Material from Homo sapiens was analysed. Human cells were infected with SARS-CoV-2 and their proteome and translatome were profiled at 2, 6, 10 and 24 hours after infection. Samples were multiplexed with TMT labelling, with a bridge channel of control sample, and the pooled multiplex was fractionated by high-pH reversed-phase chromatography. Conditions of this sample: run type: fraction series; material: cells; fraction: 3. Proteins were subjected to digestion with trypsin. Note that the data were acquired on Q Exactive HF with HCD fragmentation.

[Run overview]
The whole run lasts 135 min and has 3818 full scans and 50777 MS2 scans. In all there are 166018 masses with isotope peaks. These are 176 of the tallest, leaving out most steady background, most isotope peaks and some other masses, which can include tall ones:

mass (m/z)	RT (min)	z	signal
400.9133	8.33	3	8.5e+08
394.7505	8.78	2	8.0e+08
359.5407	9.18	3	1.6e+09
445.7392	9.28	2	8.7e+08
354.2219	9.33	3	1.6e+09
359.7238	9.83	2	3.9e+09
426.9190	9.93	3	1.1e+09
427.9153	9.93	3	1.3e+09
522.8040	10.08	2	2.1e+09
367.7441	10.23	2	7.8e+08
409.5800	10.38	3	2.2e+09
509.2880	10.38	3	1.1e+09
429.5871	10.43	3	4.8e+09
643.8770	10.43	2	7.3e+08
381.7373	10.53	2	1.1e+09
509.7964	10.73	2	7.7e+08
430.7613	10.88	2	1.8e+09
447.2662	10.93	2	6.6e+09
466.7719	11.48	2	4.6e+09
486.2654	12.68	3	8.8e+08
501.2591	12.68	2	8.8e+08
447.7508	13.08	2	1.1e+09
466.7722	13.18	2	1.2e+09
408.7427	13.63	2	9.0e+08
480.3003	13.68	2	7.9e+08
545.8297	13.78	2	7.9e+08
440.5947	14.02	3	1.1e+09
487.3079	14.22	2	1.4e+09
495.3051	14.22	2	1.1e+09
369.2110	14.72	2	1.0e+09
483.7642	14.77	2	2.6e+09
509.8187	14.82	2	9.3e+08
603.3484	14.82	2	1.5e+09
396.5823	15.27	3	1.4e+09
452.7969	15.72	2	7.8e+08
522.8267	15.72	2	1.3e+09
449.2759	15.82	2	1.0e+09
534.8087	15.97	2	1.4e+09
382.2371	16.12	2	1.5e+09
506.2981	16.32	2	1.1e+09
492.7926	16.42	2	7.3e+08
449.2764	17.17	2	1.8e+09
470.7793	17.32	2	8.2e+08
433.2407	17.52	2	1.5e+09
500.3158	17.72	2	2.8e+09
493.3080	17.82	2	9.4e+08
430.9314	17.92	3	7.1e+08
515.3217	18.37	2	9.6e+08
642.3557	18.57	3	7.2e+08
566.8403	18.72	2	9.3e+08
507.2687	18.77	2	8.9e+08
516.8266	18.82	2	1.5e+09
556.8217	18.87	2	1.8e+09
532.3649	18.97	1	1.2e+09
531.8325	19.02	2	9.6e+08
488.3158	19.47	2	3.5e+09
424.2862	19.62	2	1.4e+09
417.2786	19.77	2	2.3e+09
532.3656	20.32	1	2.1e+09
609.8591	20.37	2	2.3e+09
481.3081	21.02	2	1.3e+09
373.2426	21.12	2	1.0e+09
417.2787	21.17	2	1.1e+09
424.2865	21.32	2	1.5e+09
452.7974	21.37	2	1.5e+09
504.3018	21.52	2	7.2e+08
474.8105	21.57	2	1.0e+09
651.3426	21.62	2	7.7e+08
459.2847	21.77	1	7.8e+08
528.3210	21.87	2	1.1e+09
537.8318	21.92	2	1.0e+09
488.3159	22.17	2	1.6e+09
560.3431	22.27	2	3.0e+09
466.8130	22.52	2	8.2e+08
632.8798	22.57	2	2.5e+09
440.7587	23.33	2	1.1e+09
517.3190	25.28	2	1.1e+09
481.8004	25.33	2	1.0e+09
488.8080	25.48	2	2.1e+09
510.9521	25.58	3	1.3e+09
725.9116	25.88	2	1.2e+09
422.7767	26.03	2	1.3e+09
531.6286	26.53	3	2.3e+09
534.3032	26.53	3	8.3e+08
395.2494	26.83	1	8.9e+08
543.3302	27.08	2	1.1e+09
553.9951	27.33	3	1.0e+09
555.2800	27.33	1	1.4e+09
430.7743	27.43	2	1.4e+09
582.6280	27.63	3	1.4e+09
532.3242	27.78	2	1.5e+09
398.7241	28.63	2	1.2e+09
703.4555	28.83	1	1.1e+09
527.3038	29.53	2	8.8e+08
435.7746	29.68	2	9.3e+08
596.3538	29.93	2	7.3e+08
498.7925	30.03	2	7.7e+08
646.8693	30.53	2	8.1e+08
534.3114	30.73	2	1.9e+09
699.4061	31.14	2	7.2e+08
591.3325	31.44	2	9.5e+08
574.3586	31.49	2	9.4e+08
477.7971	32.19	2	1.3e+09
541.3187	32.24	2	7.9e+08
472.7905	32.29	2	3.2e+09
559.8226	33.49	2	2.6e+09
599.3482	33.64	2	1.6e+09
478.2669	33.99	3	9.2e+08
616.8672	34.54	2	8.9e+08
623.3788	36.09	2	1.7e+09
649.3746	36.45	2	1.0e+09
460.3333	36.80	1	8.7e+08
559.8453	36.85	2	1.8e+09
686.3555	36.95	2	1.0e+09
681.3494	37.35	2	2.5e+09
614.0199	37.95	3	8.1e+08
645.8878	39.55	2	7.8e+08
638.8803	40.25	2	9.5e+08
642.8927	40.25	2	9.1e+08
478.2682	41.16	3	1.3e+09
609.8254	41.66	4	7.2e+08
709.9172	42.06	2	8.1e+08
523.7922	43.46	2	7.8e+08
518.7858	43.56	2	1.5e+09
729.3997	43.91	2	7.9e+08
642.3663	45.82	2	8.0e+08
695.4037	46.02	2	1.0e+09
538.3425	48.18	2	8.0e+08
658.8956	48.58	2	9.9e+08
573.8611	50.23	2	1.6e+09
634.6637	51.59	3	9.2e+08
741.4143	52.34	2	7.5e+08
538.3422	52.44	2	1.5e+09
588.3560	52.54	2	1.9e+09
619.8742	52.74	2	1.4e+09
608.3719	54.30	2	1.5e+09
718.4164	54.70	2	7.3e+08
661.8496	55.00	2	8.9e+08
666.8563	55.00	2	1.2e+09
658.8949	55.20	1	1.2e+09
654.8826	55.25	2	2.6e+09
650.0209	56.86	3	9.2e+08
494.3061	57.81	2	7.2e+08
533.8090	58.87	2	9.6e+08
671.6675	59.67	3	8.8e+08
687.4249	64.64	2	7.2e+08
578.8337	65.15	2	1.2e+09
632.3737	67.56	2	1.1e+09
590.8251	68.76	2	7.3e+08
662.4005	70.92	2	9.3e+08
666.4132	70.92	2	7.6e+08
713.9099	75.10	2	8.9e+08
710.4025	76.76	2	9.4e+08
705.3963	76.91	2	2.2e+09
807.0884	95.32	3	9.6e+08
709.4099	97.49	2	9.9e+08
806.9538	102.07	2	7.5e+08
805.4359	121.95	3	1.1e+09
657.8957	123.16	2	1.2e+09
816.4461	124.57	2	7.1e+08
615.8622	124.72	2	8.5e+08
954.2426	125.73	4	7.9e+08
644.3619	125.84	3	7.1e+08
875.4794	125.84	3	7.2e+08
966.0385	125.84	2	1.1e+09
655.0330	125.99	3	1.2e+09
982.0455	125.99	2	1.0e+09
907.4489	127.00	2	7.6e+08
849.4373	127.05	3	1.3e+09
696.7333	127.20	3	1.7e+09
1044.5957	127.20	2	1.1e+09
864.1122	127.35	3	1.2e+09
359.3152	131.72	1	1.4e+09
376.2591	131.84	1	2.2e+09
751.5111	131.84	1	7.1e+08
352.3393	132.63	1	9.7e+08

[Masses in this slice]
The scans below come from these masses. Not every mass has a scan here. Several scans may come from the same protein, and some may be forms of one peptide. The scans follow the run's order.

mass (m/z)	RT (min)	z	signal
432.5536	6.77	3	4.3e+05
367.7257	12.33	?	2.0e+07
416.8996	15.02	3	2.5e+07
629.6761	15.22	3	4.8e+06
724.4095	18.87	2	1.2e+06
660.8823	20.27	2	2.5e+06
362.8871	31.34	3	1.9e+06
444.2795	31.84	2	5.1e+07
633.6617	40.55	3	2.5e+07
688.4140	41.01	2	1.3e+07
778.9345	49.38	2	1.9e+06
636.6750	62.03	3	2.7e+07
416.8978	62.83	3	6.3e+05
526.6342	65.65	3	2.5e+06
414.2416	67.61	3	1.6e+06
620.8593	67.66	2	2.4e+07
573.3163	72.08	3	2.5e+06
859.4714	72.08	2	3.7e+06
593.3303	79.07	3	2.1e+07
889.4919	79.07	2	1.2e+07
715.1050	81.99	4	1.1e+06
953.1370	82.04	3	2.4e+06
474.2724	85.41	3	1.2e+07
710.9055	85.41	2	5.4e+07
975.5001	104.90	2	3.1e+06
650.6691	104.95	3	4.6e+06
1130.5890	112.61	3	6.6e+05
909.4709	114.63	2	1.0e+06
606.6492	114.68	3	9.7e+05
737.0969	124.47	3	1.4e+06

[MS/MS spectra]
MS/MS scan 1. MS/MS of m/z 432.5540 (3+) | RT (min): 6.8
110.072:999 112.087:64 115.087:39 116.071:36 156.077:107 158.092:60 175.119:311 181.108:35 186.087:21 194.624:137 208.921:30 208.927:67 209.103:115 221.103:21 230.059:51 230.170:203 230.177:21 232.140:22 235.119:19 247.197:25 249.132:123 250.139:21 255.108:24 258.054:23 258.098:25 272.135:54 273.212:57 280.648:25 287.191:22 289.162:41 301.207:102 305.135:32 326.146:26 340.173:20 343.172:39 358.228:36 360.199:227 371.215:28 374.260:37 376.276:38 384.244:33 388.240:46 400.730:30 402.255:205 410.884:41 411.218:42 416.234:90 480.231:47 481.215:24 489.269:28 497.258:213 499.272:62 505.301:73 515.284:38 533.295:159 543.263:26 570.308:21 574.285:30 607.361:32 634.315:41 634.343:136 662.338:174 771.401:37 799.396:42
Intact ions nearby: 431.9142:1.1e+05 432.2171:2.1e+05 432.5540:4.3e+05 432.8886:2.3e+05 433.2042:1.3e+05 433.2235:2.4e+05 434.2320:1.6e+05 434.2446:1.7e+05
Assigned peaks:
110.072	immonium H
175.119	y1+
360.199	y3+
497.258	y4+
402.255	b2+
230.170	whole tag
662.338	b4+
533.295	b3+
634.343	a4+
249.132	y4++
209.103	HA internal
301.207	b1+
505.301	a3+
112.087	immonium R-NH3
158.092	y1-NH3+
273.212	a1+
272.135	y2-NH3+
480.231	y4-NH3+
799.396	b5+
289.162	y2+
634.315	y5+
343.172	y3-NH3+
515.284	b3-H2O+
374.260	a2+
771.401	a5+
181.108	HA-CO internal
384.244	b2-H2O+
186.087	AN internal
Assignment: (tmt)-ATMEHHANR
Reliability: 0.99
Next best: -

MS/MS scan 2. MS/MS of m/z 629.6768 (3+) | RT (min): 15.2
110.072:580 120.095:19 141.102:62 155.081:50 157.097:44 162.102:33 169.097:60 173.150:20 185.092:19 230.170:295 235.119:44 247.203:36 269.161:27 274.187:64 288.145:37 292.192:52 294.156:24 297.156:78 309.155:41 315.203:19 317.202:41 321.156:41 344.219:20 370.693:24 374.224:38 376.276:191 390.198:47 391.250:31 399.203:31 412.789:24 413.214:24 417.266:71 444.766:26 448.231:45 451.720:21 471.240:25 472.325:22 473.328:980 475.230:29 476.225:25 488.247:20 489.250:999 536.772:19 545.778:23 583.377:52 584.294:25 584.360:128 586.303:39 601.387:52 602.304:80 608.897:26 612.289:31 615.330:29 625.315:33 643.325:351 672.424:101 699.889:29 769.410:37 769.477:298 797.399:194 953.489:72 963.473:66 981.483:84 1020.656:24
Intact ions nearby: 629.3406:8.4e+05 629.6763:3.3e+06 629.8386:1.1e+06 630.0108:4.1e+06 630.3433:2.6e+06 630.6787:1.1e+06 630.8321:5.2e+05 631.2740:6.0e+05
Assigned peaks:
489.250	b3+
473.328	y2+
110.072	immonium H
643.325	b5+
769.477	y5+
230.170	whole tag
797.399	b7+
376.276	y1+
584.360	y3-NH3+
672.424	y4+
981.483	b9+
297.156	PAQ internal
953.489	a9+
963.473	b9-H2O+
141.102	PA-CO internal
169.097	PA internal
601.387	y3+
583.377	y3-H2O+
155.081	PG internal
235.119	HP internal
157.097	PS-CO internal
317.202	b1+
309.155	PGPG internal
586.303	b4+
374.224	b2+
625.315	b5-H2O+
615.330	a5+
699.889	y12++
476.225	PGPSH internal
471.240	b3-H2O+
185.092	PS internal
Assignment: (tmt)-SGDPGPGPSHPAQPK(tmt)
Reliability: 0.99
Next best: -

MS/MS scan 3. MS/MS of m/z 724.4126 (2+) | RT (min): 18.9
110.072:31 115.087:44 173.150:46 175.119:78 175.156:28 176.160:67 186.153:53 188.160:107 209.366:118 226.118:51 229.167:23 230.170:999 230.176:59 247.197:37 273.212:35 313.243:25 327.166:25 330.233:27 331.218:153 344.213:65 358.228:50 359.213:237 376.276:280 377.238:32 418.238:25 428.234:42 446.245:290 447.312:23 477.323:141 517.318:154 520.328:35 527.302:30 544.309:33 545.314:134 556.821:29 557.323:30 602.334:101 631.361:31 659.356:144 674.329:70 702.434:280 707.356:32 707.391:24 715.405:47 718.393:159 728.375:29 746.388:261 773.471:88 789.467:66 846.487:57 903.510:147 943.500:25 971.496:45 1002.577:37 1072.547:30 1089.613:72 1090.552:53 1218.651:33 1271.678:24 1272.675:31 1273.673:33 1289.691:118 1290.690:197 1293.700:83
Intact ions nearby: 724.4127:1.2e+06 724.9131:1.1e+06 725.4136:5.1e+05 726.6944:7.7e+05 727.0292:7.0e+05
Assigned peaks:
230.170	whole tag
446.245	b2+
376.276	y1+
702.434	y4+
746.388	b6+
359.213	b1+
718.393	a6+
517.318	a3+
331.218	a1+
903.510	y7+
659.356	b5+
477.323	y2+
545.314	b3+
602.334	b4+
1089.613	y9+
789.467	y5+
846.487	y6+
226.118	PQ internal
715.405	precursor-H2O++
971.496	b8+
428.234	b2-H2O+
1002.577	y8+
631.361	a5+
1072.547	b9+
527.302	b3-H2O+
728.375	b6-H2O+
943.500	a8+
327.166	PQT internal
Assignment: (tmt)-ESVGGSPQTK(tmt)
Reliability: 0.99
Next best: -

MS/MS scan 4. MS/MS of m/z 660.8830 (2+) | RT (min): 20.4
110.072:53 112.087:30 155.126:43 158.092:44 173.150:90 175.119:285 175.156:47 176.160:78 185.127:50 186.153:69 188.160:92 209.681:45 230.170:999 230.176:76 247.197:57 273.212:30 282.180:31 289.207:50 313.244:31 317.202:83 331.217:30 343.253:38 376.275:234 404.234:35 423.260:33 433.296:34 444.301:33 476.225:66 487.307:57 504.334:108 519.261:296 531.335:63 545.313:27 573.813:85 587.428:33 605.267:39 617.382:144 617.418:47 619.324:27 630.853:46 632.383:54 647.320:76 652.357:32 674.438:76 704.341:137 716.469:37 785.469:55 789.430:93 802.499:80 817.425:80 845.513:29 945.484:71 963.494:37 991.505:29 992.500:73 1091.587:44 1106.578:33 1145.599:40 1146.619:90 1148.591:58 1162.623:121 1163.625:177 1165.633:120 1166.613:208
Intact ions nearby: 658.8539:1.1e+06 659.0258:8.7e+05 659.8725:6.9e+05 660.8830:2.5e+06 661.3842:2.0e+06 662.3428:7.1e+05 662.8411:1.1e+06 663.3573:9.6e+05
Assigned peaks:
230.170	whole tag
519.261	b3+
376.275	y1+
704.341	b5+
504.334	y2+
789.430	a6+
317.202	b1+
817.425	b6+
802.499	y5+
647.320	b4+
674.438	y4+
945.484	b7+
487.307	y2-NH3+
785.469	y5-NH3+
289.207	a1+
617.418	y3+
404.234	b2+
619.324	a4+
Assignment: (tmt)-SSDQGLQK(tmt)
Reliability: 0.99
Next best: -

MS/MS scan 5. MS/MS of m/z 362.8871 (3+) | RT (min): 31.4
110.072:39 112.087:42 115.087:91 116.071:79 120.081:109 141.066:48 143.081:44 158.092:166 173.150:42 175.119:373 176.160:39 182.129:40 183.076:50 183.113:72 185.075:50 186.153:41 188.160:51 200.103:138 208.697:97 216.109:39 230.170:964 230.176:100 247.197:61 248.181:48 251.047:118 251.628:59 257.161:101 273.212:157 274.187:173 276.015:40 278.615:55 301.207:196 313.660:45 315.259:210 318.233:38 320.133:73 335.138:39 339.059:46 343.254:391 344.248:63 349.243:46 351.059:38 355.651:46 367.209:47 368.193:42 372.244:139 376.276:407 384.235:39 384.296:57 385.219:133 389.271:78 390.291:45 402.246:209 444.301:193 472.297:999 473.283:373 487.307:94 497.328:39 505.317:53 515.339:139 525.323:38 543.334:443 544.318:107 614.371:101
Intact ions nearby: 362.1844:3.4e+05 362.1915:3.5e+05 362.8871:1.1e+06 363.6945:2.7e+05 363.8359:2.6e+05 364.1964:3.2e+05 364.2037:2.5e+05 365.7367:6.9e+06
Assigned peaks:
472.297	b2+
230.170	whole tag
543.334	b3+
343.254	b1+
473.283	y4+
175.119	y1+
315.259	a1+
402.246	y3+
444.301	a2+
274.187	y2+
158.092	y1-NH3+
515.339	a3+
200.103	AQ internal
385.219	y3-NH3+
544.318	y5+
614.371	b4+
257.161	y2-NH3+
115.087	AA-CO internal
143.081	AA internal
112.087	immonium R-NH3
384.235	y3-H2O+
525.323	b3-H2O+
Assignment: (tmt)-LEAAAQVR
Reliability: 0.99
Next best: -

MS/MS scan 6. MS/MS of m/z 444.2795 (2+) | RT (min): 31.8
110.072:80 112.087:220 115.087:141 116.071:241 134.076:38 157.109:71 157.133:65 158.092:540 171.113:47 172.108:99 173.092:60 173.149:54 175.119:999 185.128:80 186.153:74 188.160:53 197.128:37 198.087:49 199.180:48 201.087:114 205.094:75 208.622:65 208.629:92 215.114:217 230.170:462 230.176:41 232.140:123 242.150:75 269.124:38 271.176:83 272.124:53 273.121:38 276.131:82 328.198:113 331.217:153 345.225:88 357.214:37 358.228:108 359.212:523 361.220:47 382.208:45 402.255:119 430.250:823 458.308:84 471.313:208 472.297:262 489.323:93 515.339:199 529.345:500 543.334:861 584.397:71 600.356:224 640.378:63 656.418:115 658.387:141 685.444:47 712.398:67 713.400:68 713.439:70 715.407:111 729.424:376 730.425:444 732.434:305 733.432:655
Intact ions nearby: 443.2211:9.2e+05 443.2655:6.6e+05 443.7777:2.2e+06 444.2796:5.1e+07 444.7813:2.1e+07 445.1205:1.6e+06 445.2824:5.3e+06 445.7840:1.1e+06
Assigned peaks: nothing assigned
Assignment: no peptide assigned

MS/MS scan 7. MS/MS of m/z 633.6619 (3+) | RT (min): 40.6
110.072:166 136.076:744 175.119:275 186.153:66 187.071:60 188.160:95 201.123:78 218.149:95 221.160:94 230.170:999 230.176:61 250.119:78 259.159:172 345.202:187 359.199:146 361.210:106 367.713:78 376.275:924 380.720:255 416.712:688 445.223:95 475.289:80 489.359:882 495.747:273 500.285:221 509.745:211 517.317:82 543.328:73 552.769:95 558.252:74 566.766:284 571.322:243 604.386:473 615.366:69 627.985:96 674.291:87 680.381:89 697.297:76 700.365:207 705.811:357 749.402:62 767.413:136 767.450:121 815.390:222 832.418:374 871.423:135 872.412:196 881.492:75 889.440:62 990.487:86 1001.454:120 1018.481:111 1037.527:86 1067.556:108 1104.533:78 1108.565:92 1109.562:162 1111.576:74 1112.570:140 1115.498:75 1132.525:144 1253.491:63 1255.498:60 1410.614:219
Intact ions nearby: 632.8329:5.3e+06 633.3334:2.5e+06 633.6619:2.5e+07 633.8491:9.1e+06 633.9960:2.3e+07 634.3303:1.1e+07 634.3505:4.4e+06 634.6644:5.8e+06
Assigned peaks:
230.170	whole tag
376.275	y1+
489.359	y2+
136.076	immonium Y
416.712	b5++
604.386	y3+
832.418	b5+
705.811	b10++
566.766	b8++
571.322	b3-NH3+
815.390	b5-NH3+
500.285	b2-NH3+
1410.614	b10+
509.745	b7++
700.365	b4-NH3+
872.412	b6-NH3+
259.159	b2++
359.199	b4++
1132.525	b8+
871.423	b6-H2O+
767.450	y4+
1001.454	b7-NH3+
1018.481	b7+
1067.556	y7+
361.210	b1+
627.985	precursor-NH3+++
445.223	b6++
990.487	a7+
517.317	b2+
1104.533	a8+
697.297	b10-NH3++
881.492	y5+
1115.498	b8-NH3+
558.252	b8-NH3++
889.440	b6+
187.071	GE internal
Assignment: (tmt)-MRAEDGENYDIK(tmt)
Reliability: 0.99
Next best: -

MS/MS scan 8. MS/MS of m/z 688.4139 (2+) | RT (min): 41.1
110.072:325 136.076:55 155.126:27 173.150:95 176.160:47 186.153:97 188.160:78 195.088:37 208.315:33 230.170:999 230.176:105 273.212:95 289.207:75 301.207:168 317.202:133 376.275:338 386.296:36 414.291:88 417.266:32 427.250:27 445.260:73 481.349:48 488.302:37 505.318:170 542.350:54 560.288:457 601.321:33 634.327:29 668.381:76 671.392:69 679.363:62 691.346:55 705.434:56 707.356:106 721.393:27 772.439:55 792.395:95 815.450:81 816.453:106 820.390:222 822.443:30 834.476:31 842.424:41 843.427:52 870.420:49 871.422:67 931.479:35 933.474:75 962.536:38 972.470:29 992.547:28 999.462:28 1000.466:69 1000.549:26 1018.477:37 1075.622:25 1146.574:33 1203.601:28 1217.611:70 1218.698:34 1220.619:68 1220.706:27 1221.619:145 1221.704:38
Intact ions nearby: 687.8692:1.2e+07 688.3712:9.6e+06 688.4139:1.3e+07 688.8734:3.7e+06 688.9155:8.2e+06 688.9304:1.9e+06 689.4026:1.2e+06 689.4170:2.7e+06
Assigned peaks:
230.170	whole tag
376.275	y1+
505.318	y2+
301.207	b1+
273.212	a1+
414.291	b2+
671.392	b4+
705.434	y4+
772.439	b5+
542.350	b3+
962.536	y6+
386.296	a2+
834.476	y5+
1000.549	b7+
1075.622	y7+
Assignment: (tmt)-AIQETVEK(tmt)
Reliability: 0.99
Next best: -
Further peaks fit a co-eluting peptide: (tmt)-SQDFYEK(tmt)/2 at m/z 687.87, with b2+ 445.260, b3+ 560.288, y3+ 668.381, b4+ 707.356, y4+ 815.450, b5+ 870.420, b6+ 999.462

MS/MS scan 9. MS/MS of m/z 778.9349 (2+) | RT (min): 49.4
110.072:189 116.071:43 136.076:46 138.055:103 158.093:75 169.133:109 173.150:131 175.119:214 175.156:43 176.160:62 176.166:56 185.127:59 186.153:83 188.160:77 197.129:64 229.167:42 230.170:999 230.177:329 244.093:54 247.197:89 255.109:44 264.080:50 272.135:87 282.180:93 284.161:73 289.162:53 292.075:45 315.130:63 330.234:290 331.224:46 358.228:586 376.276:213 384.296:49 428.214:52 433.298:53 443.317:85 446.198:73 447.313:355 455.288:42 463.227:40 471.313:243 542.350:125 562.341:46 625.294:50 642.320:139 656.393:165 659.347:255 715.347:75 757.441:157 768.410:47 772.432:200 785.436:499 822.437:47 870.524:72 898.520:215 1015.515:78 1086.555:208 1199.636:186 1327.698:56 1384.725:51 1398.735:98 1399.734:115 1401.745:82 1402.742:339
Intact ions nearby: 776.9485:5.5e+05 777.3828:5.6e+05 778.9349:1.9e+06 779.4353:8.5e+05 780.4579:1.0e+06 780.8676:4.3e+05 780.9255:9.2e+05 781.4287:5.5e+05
Assigned peaks:
230.170	whole tag
358.228	b1+
785.436	b5+
330.234	a1+
659.347	y6+
471.313	b2+
898.520	b6+
175.119	y1+
1086.555	y10+
772.432	y7+
1199.636	y11+
656.393	b4+
757.441	a5+
642.320	y6-NH3+
542.350	b3+
169.133	PV-CO internal
272.135	y2-NH3+
443.317	a2+
1015.515	y9+
158.093	y1-NH3+
446.198	y4-NH3+
284.161	PVS internal
870.524	a6+
197.129	PV internal
315.130	ANE internal
185.127	IA internal
244.093	NE internal
289.162	y2+
428.214	IANE internal
768.410	b5-NH3+
463.227	y4+
Assignment: (tmt)-QIANEIPVSSNR
Reliability: 0.99
Next best: -

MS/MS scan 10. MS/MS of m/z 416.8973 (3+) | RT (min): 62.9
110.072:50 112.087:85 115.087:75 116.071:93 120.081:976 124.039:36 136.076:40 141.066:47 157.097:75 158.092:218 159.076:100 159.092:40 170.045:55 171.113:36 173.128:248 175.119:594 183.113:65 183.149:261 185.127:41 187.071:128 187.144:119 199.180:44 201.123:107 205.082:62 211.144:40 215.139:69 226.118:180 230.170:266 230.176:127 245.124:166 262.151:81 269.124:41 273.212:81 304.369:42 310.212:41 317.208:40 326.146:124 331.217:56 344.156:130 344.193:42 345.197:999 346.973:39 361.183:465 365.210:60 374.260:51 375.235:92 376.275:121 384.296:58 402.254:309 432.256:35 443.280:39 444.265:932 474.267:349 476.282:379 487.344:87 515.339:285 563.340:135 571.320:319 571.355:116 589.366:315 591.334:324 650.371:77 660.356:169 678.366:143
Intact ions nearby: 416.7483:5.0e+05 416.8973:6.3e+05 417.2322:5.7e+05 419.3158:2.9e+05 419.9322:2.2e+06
Assigned peaks:
345.197	b1+
120.081	immonium F
444.265	b2+
175.119	y1+
361.183	y3+
474.267	y4+
591.334	b3+
571.320	y5+
230.170	whole tag
183.149	PI-CO internal
158.092	y1-NH3+
660.356	b4-H2O+
678.366	b4+
563.340	a3+
344.156	y3-NH3+
187.071	GE internal
159.076	GE-CO internal
112.087	immonium R-NH3
650.371	a4+
211.144	PI internal
171.113	IG internal
Assignment: (tmt)-DVFSPIGER
Reliability: 0.99
Next best: -

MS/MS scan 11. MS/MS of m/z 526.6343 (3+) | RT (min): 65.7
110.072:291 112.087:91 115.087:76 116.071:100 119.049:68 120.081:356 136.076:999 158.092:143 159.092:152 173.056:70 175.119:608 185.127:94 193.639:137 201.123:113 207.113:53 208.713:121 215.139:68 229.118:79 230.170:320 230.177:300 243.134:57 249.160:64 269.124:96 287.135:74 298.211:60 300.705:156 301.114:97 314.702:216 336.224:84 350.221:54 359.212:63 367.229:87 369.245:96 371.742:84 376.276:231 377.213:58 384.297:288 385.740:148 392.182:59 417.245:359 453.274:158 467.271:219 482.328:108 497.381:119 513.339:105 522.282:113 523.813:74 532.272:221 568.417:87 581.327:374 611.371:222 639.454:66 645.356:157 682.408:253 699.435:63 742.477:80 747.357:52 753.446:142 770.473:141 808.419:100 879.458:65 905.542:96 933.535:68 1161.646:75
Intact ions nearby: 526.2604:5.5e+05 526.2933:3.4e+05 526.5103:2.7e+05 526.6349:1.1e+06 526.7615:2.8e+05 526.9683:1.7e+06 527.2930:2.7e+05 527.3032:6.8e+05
Assigned peaks:
136.076	immonium Y
175.119	y1+
581.327	b8++
417.245	y3+
230.170	whole tag
682.408	b4-NH3+
611.371	b3-NH3+
532.272	y4+
467.271	b6++
314.702	b3++
645.356	y5+
385.740	b5++
158.092	y1-NH3+
753.446	b5-NH3+
770.473	b5+
193.639	b1++
201.123	LD-CO internal
482.328	b2-NH3+
808.419	y6+
905.542	a6+
112.087	immonium R-NH3
742.477	a5+
229.118	LD internal
1161.646	b8+
523.813	b7++
287.135	y2-NH3+
933.535	b6+
215.139	LE-CO internal
879.458	y7+
699.435	b4+
392.182	YLD internal
243.134	LE internal
350.221	b4++
Assignment: (tmt)-RLEAAYLDLQ(deam)R
Reliability: 0.99
Next best: -

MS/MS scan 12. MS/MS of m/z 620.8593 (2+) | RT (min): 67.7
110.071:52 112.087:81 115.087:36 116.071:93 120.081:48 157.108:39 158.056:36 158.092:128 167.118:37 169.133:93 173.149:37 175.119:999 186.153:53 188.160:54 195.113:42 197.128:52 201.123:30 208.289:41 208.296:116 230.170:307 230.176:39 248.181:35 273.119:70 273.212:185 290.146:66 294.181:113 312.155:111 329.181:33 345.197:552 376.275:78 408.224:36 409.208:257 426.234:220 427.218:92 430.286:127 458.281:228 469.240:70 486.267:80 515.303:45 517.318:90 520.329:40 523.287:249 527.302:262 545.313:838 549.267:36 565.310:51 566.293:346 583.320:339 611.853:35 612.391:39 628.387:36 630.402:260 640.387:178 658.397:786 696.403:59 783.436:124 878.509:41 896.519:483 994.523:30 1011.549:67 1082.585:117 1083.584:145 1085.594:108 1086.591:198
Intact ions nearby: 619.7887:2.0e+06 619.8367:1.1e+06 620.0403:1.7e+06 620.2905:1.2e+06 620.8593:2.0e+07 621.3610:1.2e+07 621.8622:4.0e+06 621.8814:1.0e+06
Assigned peaks:
175.119	y1+
545.313	b3+
658.397	b4+
345.197	b1+
896.519	y8+
566.293	y5-NH3+
583.320	y5+
230.170	whole tag
527.302	b3-H2O+
630.402	a4+
409.208	PPVD internal
458.281	b2+
640.387	b4-H2O+
158.092	y1-NH3+
430.286	a2+
783.436	y7+
294.181	PPV internal
312.155	PVD internal
169.133	PV-CO internal
517.318	a3+
112.087	immonium R-NH3
486.267	y4+
469.240	y4-NH3+
273.119	y2-NH3+
290.146	y2+
696.403	y6+
197.128	PV internal
565.310	y5-H2O+
195.113	PP internal
878.509	y8-H2O+
157.108	y1-H2O+
167.118	PP-CO internal
611.853	precursor-H2O++
201.123	LS internal
Assignment: (tmt)-DLSLPPVDR
Reliability: 0.99
Next best: -

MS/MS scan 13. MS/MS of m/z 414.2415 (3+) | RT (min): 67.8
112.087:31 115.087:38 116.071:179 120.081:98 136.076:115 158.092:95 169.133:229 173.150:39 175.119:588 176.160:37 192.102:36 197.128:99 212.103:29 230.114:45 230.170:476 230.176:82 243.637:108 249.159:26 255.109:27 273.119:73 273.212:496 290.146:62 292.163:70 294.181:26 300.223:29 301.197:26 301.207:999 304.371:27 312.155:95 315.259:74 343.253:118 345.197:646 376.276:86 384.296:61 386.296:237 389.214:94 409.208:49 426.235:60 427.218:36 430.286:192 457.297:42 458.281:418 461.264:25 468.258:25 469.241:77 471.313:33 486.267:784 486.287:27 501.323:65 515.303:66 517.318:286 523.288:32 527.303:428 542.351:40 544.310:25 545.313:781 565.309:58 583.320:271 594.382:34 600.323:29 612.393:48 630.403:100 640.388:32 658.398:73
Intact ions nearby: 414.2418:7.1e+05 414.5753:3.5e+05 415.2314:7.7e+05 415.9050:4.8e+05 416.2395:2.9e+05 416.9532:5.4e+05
Same neutral mass as scan 12, at another charge and at about the same time. The peaks in common include scan 12's b1+, b2+, b3+, b4+, y1+, y2+, y4+ and y5+.
Assigned peaks:
486.267	y4+
545.313	b3+
345.197	b1+
175.119	y1+
230.170	whole tag
527.303	b3-H2O+
458.281	b2+
517.318	a3+
583.320	y5+
169.133	PV-CO internal
430.286	a2+
243.637	y4++
630.403	a4+
197.128	PV internal
312.155	PVD internal
158.092	y1-NH3+
389.214	y3+
469.241	y4-NH3+
658.398	b4+
273.119	y2-NH3+
292.163	y5++
290.146	y2+
565.309	y5-H2O+
409.208	PPVD internal
640.388	b4-H2O+
112.087	immonium R-NH3
294.181	PPV internal
468.258	y4-H2O+
Assignment: (tmt)-DLSLPPVDR
Reliability: 0.99
Next best: -

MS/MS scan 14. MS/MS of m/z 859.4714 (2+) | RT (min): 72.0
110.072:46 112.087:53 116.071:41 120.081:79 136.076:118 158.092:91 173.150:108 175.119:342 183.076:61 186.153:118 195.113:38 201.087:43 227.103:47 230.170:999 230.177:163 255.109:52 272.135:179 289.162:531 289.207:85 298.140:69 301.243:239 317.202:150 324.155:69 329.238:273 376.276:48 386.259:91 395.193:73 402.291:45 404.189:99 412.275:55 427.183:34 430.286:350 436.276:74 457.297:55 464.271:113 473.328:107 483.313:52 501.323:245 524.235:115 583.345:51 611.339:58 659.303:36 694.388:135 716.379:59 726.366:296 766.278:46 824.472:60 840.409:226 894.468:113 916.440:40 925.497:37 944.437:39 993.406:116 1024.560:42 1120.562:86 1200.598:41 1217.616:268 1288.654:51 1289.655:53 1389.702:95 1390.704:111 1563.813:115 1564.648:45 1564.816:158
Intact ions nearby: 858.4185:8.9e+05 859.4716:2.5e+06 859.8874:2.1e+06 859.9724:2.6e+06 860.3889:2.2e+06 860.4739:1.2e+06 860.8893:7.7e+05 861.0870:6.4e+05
Assigned peaks:
230.170	whole tag
430.286	b2+
175.119	y1+
329.238	b1+
1217.616	y11+
501.323	b3+
301.243	a1+
694.388	y6+
136.076	immonium Y
524.235	PPEAE internal
894.468	y8+
1390.704	y13+ isotope
473.328	a3+
1389.702	y13+
158.092	y1-NH3+
1120.562	y10+
395.193	APPE internal
298.140	PEA internal
324.155	PPE internal
824.472	b6+
412.275	b2-H2O+
112.087	immonium R-NH3
1289.655	y12+ isotope
483.313	b3-H2O+
1288.654	y12+
402.291	a2+
1024.560	b8+
1200.598	y11-NH3+
427.183	PEAE internal
Assignment: (tmt)-VTAPPEAEYSGLVR
Reliability: 0.99
Next best: -
Further peaks fit a co-eluting peptide: (tmt)-SFFDNISC(cam)DDNR/2 at m/z 859.89, with y2+ 289.162, y3+ 404.189, b2+ 464.271, b3+ 611.339, b4+ 726.366, y6+ 766.278, b5+ 840.409, y8+ 993.406

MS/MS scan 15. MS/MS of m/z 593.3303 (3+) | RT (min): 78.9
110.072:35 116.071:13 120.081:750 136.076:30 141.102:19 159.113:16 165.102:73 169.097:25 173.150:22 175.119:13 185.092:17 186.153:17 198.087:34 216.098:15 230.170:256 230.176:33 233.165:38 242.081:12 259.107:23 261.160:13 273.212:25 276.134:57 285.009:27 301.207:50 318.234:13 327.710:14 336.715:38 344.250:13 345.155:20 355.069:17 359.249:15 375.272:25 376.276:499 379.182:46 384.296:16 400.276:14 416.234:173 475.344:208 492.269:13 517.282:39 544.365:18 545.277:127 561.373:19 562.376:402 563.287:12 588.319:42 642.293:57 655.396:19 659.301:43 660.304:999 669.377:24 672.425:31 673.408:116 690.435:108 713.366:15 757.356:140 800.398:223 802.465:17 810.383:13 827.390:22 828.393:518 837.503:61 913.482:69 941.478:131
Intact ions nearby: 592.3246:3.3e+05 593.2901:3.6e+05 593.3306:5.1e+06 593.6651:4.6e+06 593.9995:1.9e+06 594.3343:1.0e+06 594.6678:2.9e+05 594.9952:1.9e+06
Assigned peaks:
660.304	b4+
120.081	immonium F
828.393	b6+
376.276	y1+
562.376	y3+
230.170	whole tag
800.398	a6+
475.344	y2+
416.234	b2+
757.356	b5+
941.478	b7+
545.277	b3+
673.408	y4-NH3+
690.435	y4+
913.482	a7+
837.503	y5+
276.134	FQ internal
642.293	b4-H2O+
301.207	b1+
517.282	a3+
336.715	y4-H2O++
233.165	LF-CO internal
198.087	QS-H2O internal
672.425	y4-H2O+
169.097	PA internal
273.212	a1+
141.102	PA-CO internal
544.365	y3-H2O+
359.249	y1-NH3+
216.098	QS internal
261.160	LF internal
810.383	b6-H2O+
Assignment: (tmt)-ADEDPALFQSVK(tmt)
Reliability: 0.99
Next best: -

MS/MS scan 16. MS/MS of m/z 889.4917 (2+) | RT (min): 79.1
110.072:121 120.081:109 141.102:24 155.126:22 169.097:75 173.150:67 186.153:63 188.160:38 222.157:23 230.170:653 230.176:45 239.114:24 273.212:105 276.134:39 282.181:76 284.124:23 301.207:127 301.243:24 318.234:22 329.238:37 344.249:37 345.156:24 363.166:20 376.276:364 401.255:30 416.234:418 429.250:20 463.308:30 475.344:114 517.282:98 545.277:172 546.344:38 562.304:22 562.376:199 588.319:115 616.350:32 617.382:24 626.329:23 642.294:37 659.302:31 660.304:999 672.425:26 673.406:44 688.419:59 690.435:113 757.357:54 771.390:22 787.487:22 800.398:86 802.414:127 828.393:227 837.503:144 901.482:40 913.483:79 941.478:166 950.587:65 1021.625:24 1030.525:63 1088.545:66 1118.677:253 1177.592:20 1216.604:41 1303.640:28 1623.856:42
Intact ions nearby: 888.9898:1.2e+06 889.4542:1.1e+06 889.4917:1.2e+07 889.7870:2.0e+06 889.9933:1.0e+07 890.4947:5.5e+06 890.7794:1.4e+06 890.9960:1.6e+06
The same neutral mass as scan 15, at another charge and at about the same time. The peaks in common include scan 15's b5+, b6+, b7+, y1+, y2+, y3+, y4+ and y5+.
Assigned peaks:
660.304	b4+
230.170	whole tag
416.234	b2+
376.276	y1+
1118.677	y8+
828.393	b6+
562.376	y3+
545.277	b3+
941.478	b7+
837.503	y5+
301.207	b1+
475.344	y2+
690.435	y4+
120.081	immonium F
273.212	a1+
517.282	a3+
800.398	a6+
913.483	a7+
282.181	PAL internal
169.097	PA internal
1088.545	b8+
950.587	y6+
757.357	b5+
673.406	y4-NH3+
1216.604	b9+
276.134	FQ internal
642.294	b4-H2O+
1303.640	b10+
672.425	y4-H2O+
1021.625	y7+
345.156	FQS-H2O internal
141.102	PA-CO internal
284.124	DPA internal
429.250	PALF internal
363.166	FQS internal
Assignment: (tmt)-ADEDPALFQSVK(tmt)
Reliability: 0.99
Next best: -

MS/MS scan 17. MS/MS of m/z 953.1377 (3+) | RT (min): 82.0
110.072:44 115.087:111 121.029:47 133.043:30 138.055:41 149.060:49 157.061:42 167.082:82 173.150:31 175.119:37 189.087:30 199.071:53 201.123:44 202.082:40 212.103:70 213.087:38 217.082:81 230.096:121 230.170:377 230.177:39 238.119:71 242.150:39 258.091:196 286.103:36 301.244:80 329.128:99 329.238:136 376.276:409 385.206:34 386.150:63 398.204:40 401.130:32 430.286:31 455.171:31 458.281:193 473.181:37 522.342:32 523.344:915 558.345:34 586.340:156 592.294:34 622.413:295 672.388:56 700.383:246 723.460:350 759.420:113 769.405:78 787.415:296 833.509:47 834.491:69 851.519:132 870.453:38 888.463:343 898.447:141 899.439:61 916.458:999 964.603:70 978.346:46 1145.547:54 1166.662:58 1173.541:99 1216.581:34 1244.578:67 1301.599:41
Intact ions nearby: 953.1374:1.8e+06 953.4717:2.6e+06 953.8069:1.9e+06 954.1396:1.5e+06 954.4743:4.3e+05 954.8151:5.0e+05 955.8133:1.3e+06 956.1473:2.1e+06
Assigned peaks:
916.458	b6+
523.344	y2+
376.276	y1+
230.170	whole tag
723.460	y4+
888.463	a6+
787.415	b5+
622.413	y3+
700.383	b4+
258.091	PC(cam) internal
458.281	b2+
586.340	b3+
898.447	b6-H2O+
329.238	b1+
851.519	y5+
230.096	PC(cam)-CO internal
759.420	a5+
1173.541	b8+
329.128	PC(cam)A internal
217.082	SE internal
301.244	a1+
769.405	b5-H2O+
964.603	y6+
834.491	y5-NH3+
1244.578	b9+
386.150	PC(cam)AG internal
899.439	b6-NH3+
1166.662	y8+
672.388	a4+
1145.547	a8+
199.071	SE-H2O internal
833.509	y5-H2O+
201.123	TV internal
1301.599	b10+
202.082	NS internal
242.150	LQ internal
473.181	PC(cam)AGS internal
1216.581	a9+
558.345	a3+
430.286	a2+
133.043	immonium C(cam)
189.087	SE-CO internal
Assignment: (tmt)-VEQNSEPC(cam)AGSSSESDLQTVFK(tmt)
Reliability: 0.99
Next best: -

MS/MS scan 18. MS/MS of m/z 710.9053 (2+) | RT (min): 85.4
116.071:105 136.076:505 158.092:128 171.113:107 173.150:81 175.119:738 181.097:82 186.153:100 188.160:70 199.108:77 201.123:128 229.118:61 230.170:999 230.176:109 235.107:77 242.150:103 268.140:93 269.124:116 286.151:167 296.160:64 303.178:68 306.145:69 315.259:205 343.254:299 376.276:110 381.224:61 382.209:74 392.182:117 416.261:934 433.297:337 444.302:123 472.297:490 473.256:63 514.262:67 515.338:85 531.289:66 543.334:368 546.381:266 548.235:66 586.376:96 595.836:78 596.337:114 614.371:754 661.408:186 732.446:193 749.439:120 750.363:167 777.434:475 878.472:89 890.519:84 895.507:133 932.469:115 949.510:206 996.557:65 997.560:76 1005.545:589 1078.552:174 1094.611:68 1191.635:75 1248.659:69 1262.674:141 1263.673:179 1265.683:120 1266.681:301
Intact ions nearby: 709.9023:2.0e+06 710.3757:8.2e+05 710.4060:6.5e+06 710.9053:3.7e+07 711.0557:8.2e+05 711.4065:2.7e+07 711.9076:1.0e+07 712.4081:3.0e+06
Assigned peaks:
230.170	whole tag
416.261	y3+
614.371	b4+
175.119	y1+
1005.545	b7+
136.076	immonium Y
472.297	b2+
777.434	b5+
543.334	b3+
343.254	b1+
949.510	y8+
315.259	a1+
1078.552	y9+
286.151	y2-NH3+
158.092	y1-NH3+
201.123	LD-CO internal
444.302	a2+
749.439	a5+
392.182	YLD internal
242.150	LQ internal
586.376	a4+
878.472	y7+
515.338	a3+
890.519	b6+
235.107	AY internal
306.145	AAY internal
303.178	y2+
514.262	y4-NH3+
531.289	y4+
229.118	LD internal
Assignment: (tmt)-LEAAYLDLQR
Reliability: 0.99
Next best: -

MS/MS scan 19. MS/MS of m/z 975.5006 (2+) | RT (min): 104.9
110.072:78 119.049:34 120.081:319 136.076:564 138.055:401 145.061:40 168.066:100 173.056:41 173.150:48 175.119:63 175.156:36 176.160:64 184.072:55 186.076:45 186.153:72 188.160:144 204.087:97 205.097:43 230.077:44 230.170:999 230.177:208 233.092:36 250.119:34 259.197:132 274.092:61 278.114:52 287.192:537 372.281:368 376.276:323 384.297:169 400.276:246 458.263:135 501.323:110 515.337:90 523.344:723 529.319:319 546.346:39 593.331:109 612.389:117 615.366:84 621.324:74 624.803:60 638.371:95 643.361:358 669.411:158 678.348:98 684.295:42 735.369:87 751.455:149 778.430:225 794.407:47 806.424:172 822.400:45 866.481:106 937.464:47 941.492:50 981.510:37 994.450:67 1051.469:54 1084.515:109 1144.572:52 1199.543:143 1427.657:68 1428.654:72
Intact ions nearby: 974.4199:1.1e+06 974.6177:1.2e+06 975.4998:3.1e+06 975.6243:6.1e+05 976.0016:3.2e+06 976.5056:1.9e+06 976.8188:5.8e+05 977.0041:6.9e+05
Assigned peaks:
230.170	whole tag
523.344	y2+
136.076	immonium Y
287.192	b1+
372.281	a2+
643.361	b4+
376.276	y1+
120.081	immonium F
529.319	b3+
400.276	b2+
778.430	a5+
806.424	b5+
751.455	y4+
1199.543	b8+
259.197	a1+
501.323	a3+
1084.515	b7+
866.481	y5+
638.371	y3+
615.366	a4+
1428.654	b10+ isotope
1427.657	b10+
278.114	NY internal
1144.572	y7+
981.510	y6+
250.119	NY-CO internal
Assignment: (tmt)-GIENYYDDLDFK(tmt)
Reliability: 0.99
Next best: -

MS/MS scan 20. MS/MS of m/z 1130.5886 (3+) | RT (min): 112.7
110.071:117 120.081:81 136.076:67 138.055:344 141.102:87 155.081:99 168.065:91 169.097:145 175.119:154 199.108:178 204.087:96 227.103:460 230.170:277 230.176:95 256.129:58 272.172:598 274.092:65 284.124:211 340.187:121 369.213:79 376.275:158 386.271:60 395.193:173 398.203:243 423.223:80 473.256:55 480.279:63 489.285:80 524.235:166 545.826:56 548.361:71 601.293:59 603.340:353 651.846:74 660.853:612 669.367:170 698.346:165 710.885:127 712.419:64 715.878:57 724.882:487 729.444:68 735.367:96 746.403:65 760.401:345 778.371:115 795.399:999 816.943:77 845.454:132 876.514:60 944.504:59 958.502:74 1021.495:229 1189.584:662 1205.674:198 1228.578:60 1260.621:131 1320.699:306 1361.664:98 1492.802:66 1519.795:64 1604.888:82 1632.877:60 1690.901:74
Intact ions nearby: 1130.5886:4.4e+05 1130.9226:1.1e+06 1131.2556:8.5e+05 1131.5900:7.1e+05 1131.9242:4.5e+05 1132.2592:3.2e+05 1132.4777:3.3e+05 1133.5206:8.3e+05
Assigned peaks:
795.399	y7+
1189.584	y11+
660.853	b9++
272.172	y2+
724.882	b10++
227.103	PE internal
603.340	b8++
760.401	b11++
1320.699	b9+
230.170	whole tag
398.203	y7++
1021.495	y9+
284.124	GPE internal
1205.674	b8+
199.108	PE-CO internal
395.193	PAPE internal
524.235	PPAEE internal
698.346	y6+
175.119	y1+
169.097	AP internal
845.454	b13++
1260.621	y12+
340.187	PEL internal
778.371	y7-NH3+
155.081	GP internal
1361.664	y13+
141.102	AP-CO internal
1604.888	a12+
120.081	immonium F
489.285	b6++
816.943	b12++
958.502	b15++
651.846	b9-H2O++
729.444	b4+
1519.795	b11+
712.419	b4-NH3+
480.279	b6-H2O++
1632.877	b12+
876.514	b5+
386.271	b1+
601.293	y5+
715.878	b10-H2O++
545.826	b7++
Assignment: (tmt)-RETLFTLDDQALGPELTAPAPEPPAEEPR
Reliability: 0.99
Next best: -

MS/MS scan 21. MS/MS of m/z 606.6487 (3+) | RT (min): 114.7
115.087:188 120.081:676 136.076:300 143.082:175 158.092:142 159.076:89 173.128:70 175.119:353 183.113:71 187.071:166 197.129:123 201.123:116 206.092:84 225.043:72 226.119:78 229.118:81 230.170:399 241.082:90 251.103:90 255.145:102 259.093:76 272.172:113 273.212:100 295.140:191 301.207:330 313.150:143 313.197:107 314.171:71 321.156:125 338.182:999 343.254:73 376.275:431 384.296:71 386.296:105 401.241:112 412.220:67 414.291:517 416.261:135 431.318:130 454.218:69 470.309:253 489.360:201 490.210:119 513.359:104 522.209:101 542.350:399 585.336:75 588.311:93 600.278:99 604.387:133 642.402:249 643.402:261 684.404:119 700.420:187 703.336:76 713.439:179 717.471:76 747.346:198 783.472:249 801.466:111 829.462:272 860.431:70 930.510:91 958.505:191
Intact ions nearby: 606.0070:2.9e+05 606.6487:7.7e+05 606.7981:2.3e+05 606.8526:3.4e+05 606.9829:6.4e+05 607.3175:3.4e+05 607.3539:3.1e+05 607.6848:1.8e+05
Assigned peaks:
338.182	y2+
120.081	immonium F
414.291	b2+
230.170	whole tag
542.350	b3+
175.119	y1+
301.207	b1+
136.076	immonium Y
829.462	b6+
643.402	b4+
747.346	y5+
958.505	b7+
700.420	b5+
187.071	GE internal
158.092	y1-NH3+
321.156	y2-NH3+
801.466	a6+
386.296	a2+
273.212	a1+
600.278	y4+
930.510	a7+
241.082	EE-H2O internal
159.076	TG internal
259.093	EE internal
860.431	y6+
Assignment: (tmt)-AIQTGEELFFDYR
Reliability: 0.99
Next best: -

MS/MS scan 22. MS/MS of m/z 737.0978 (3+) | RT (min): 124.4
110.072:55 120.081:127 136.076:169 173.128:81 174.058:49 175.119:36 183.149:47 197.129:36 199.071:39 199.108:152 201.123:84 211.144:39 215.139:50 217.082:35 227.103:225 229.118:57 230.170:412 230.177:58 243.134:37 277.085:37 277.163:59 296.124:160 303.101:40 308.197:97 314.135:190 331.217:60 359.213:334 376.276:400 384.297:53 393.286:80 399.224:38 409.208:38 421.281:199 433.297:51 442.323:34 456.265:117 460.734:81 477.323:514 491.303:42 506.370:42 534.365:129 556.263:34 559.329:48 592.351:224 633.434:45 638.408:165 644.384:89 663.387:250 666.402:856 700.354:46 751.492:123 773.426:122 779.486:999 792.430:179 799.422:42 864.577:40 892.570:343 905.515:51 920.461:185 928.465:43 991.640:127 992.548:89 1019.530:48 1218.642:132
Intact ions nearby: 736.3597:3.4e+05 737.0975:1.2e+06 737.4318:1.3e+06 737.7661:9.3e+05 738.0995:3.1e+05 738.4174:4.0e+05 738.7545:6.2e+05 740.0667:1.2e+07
Assigned peaks:
779.486	b5+
666.402	b4+
477.323	y2+
230.170	whole tag
376.276	y1+
892.570	b6+
359.213	b1+
663.387	y4+
227.103	PE internal
592.351	y3+
421.281	PPII internal
314.135	PES internal
792.430	y5+
638.408	a4+
296.124	PES-H2O internal
199.108	PE-CO internal
1218.642	y9+
534.365	PPIII internal
991.640	b7+
751.492	a5+
456.265	b2+
308.197	PPI internal
992.548	y7+
201.123	SL internal
173.128	SL-CO internal
331.217	a1+
905.515	y6+
215.139	LE-CO internal
183.149	PI-CO internal
633.434	PPIIIV internal
864.577	a6+
211.144	PI internal
199.071	ES-H2O internal
243.134	LE internal
197.129	VP internal
217.082	ES internal
556.263	PESLE internal
Assignment: (tmt)-EPPIIIVPESLEADTK(tmt)
Reliability: 0.99
Next best: -

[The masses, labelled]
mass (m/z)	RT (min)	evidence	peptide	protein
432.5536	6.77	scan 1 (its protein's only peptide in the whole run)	(tmt)-ATMEHHANR	PDK1 (rests on one peptide)
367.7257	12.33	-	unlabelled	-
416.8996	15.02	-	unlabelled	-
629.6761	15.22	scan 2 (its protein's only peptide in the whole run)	(tmt)-SGDPGPGPSHPAQPK(tmt)	PROSER2 (rests on one peptide)
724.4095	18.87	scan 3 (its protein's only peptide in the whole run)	(tmt)-ESVGGSPQTK(tmt)	DMTN (rests on one peptide)
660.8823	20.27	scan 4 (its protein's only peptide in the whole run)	(tmt)-SSDQGLQK(tmt)	GPATCH8 (rests on one peptide)
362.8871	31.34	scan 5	(tmt)-LEAAAQVR	NPEPPS (or a close relative)
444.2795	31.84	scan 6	unlabelled	-
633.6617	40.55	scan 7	(tmt)-MRAEDGENYDIK(tmt)	TBCA
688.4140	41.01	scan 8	(tmt)-AIQETVEK(tmt)	COG8
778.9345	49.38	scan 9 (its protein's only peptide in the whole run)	(tmt)-QIANEIPVSSNR	XRN1 (rests on one peptide)
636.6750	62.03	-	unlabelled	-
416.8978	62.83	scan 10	(tmt)-DVFSPIGER	NPEPPS
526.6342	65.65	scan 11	(tmt)-RLEAAYLDLQ(deam)R	TBCA
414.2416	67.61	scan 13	(tmt)-DLSLPPVDR	NPEPPS
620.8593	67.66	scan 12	(tmt)-DLSLPPVDR	NPEPPS
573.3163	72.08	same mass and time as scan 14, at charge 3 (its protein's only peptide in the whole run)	(tmt)-VTAPPEAEYSGLVR	ITGA5 (rests on one peptide)
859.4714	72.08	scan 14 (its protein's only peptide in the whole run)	(tmt)-VTAPPEAEYSGLVR	ITGA5 (rests on one peptide)
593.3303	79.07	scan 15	(tmt)-ADEDPALFQSVK(tmt)	PITPNB
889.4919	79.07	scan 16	(tmt)-ADEDPALFQSVK(tmt)	PITPNB
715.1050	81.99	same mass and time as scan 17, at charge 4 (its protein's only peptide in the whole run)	(tmt)-VEQNSEPC(cam)AGSSSESDLQTVFK(tmt)	UBR7 (rests on one peptide)
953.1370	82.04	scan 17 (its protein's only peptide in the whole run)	(tmt)-VEQNSEPC(cam)AGSSSESDLQTVFK(tmt)	UBR7 (rests on one peptide)
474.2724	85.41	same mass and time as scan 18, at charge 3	(tmt)-LEAAYLDLQR	TBCA
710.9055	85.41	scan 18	(tmt)-LEAAYLDLQR	TBCA
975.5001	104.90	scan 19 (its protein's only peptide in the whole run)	(tmt)-GIENYYDDLDFK(tmt)	TSPAN15 (rests on one peptide)
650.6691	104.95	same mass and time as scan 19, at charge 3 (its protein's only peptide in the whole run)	(tmt)-GIENYYDDLDFK(tmt)	TSPAN15 (rests on one peptide)
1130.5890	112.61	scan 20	(tmt)-RETLFTLDDQALGPELTAPAPEPPAEEPR	COG8
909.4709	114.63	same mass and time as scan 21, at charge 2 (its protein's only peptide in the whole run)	(tmt)-AIQTGEELFFDYR	EZH2 (rests on one peptide)
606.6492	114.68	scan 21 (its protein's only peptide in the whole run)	(tmt)-AIQTGEELFFDYR	EZH2 (rests on one peptide)
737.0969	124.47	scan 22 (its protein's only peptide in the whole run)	(tmt)-EPPIIIVPESLEADTK(tmt)	SETD2 (rests on one peptide)

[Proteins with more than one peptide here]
- Scans 5, 10, 12 and 13: 3 peptides of Puromycin-sensitive aminopeptidase (NPEPPS, P55786). These scans cover residues 80-87, 607-615 and 681-689 of its 919 residues. 1 of the peptides could also come from a close relative.
- Scans 7, 11 and 18: 3 peptides of Tubulin-specific chaperone A (TBCA, O75347). These scans cover residues 40-51 and 70-80 of its 108 residues.
- Scans 8 and 20: 2 peptides of Conserved oligomeric Golgi complex subunit 8 (COG8, Q96MW5). These scans cover residues 382-389 and 559-587 of its 612 residues.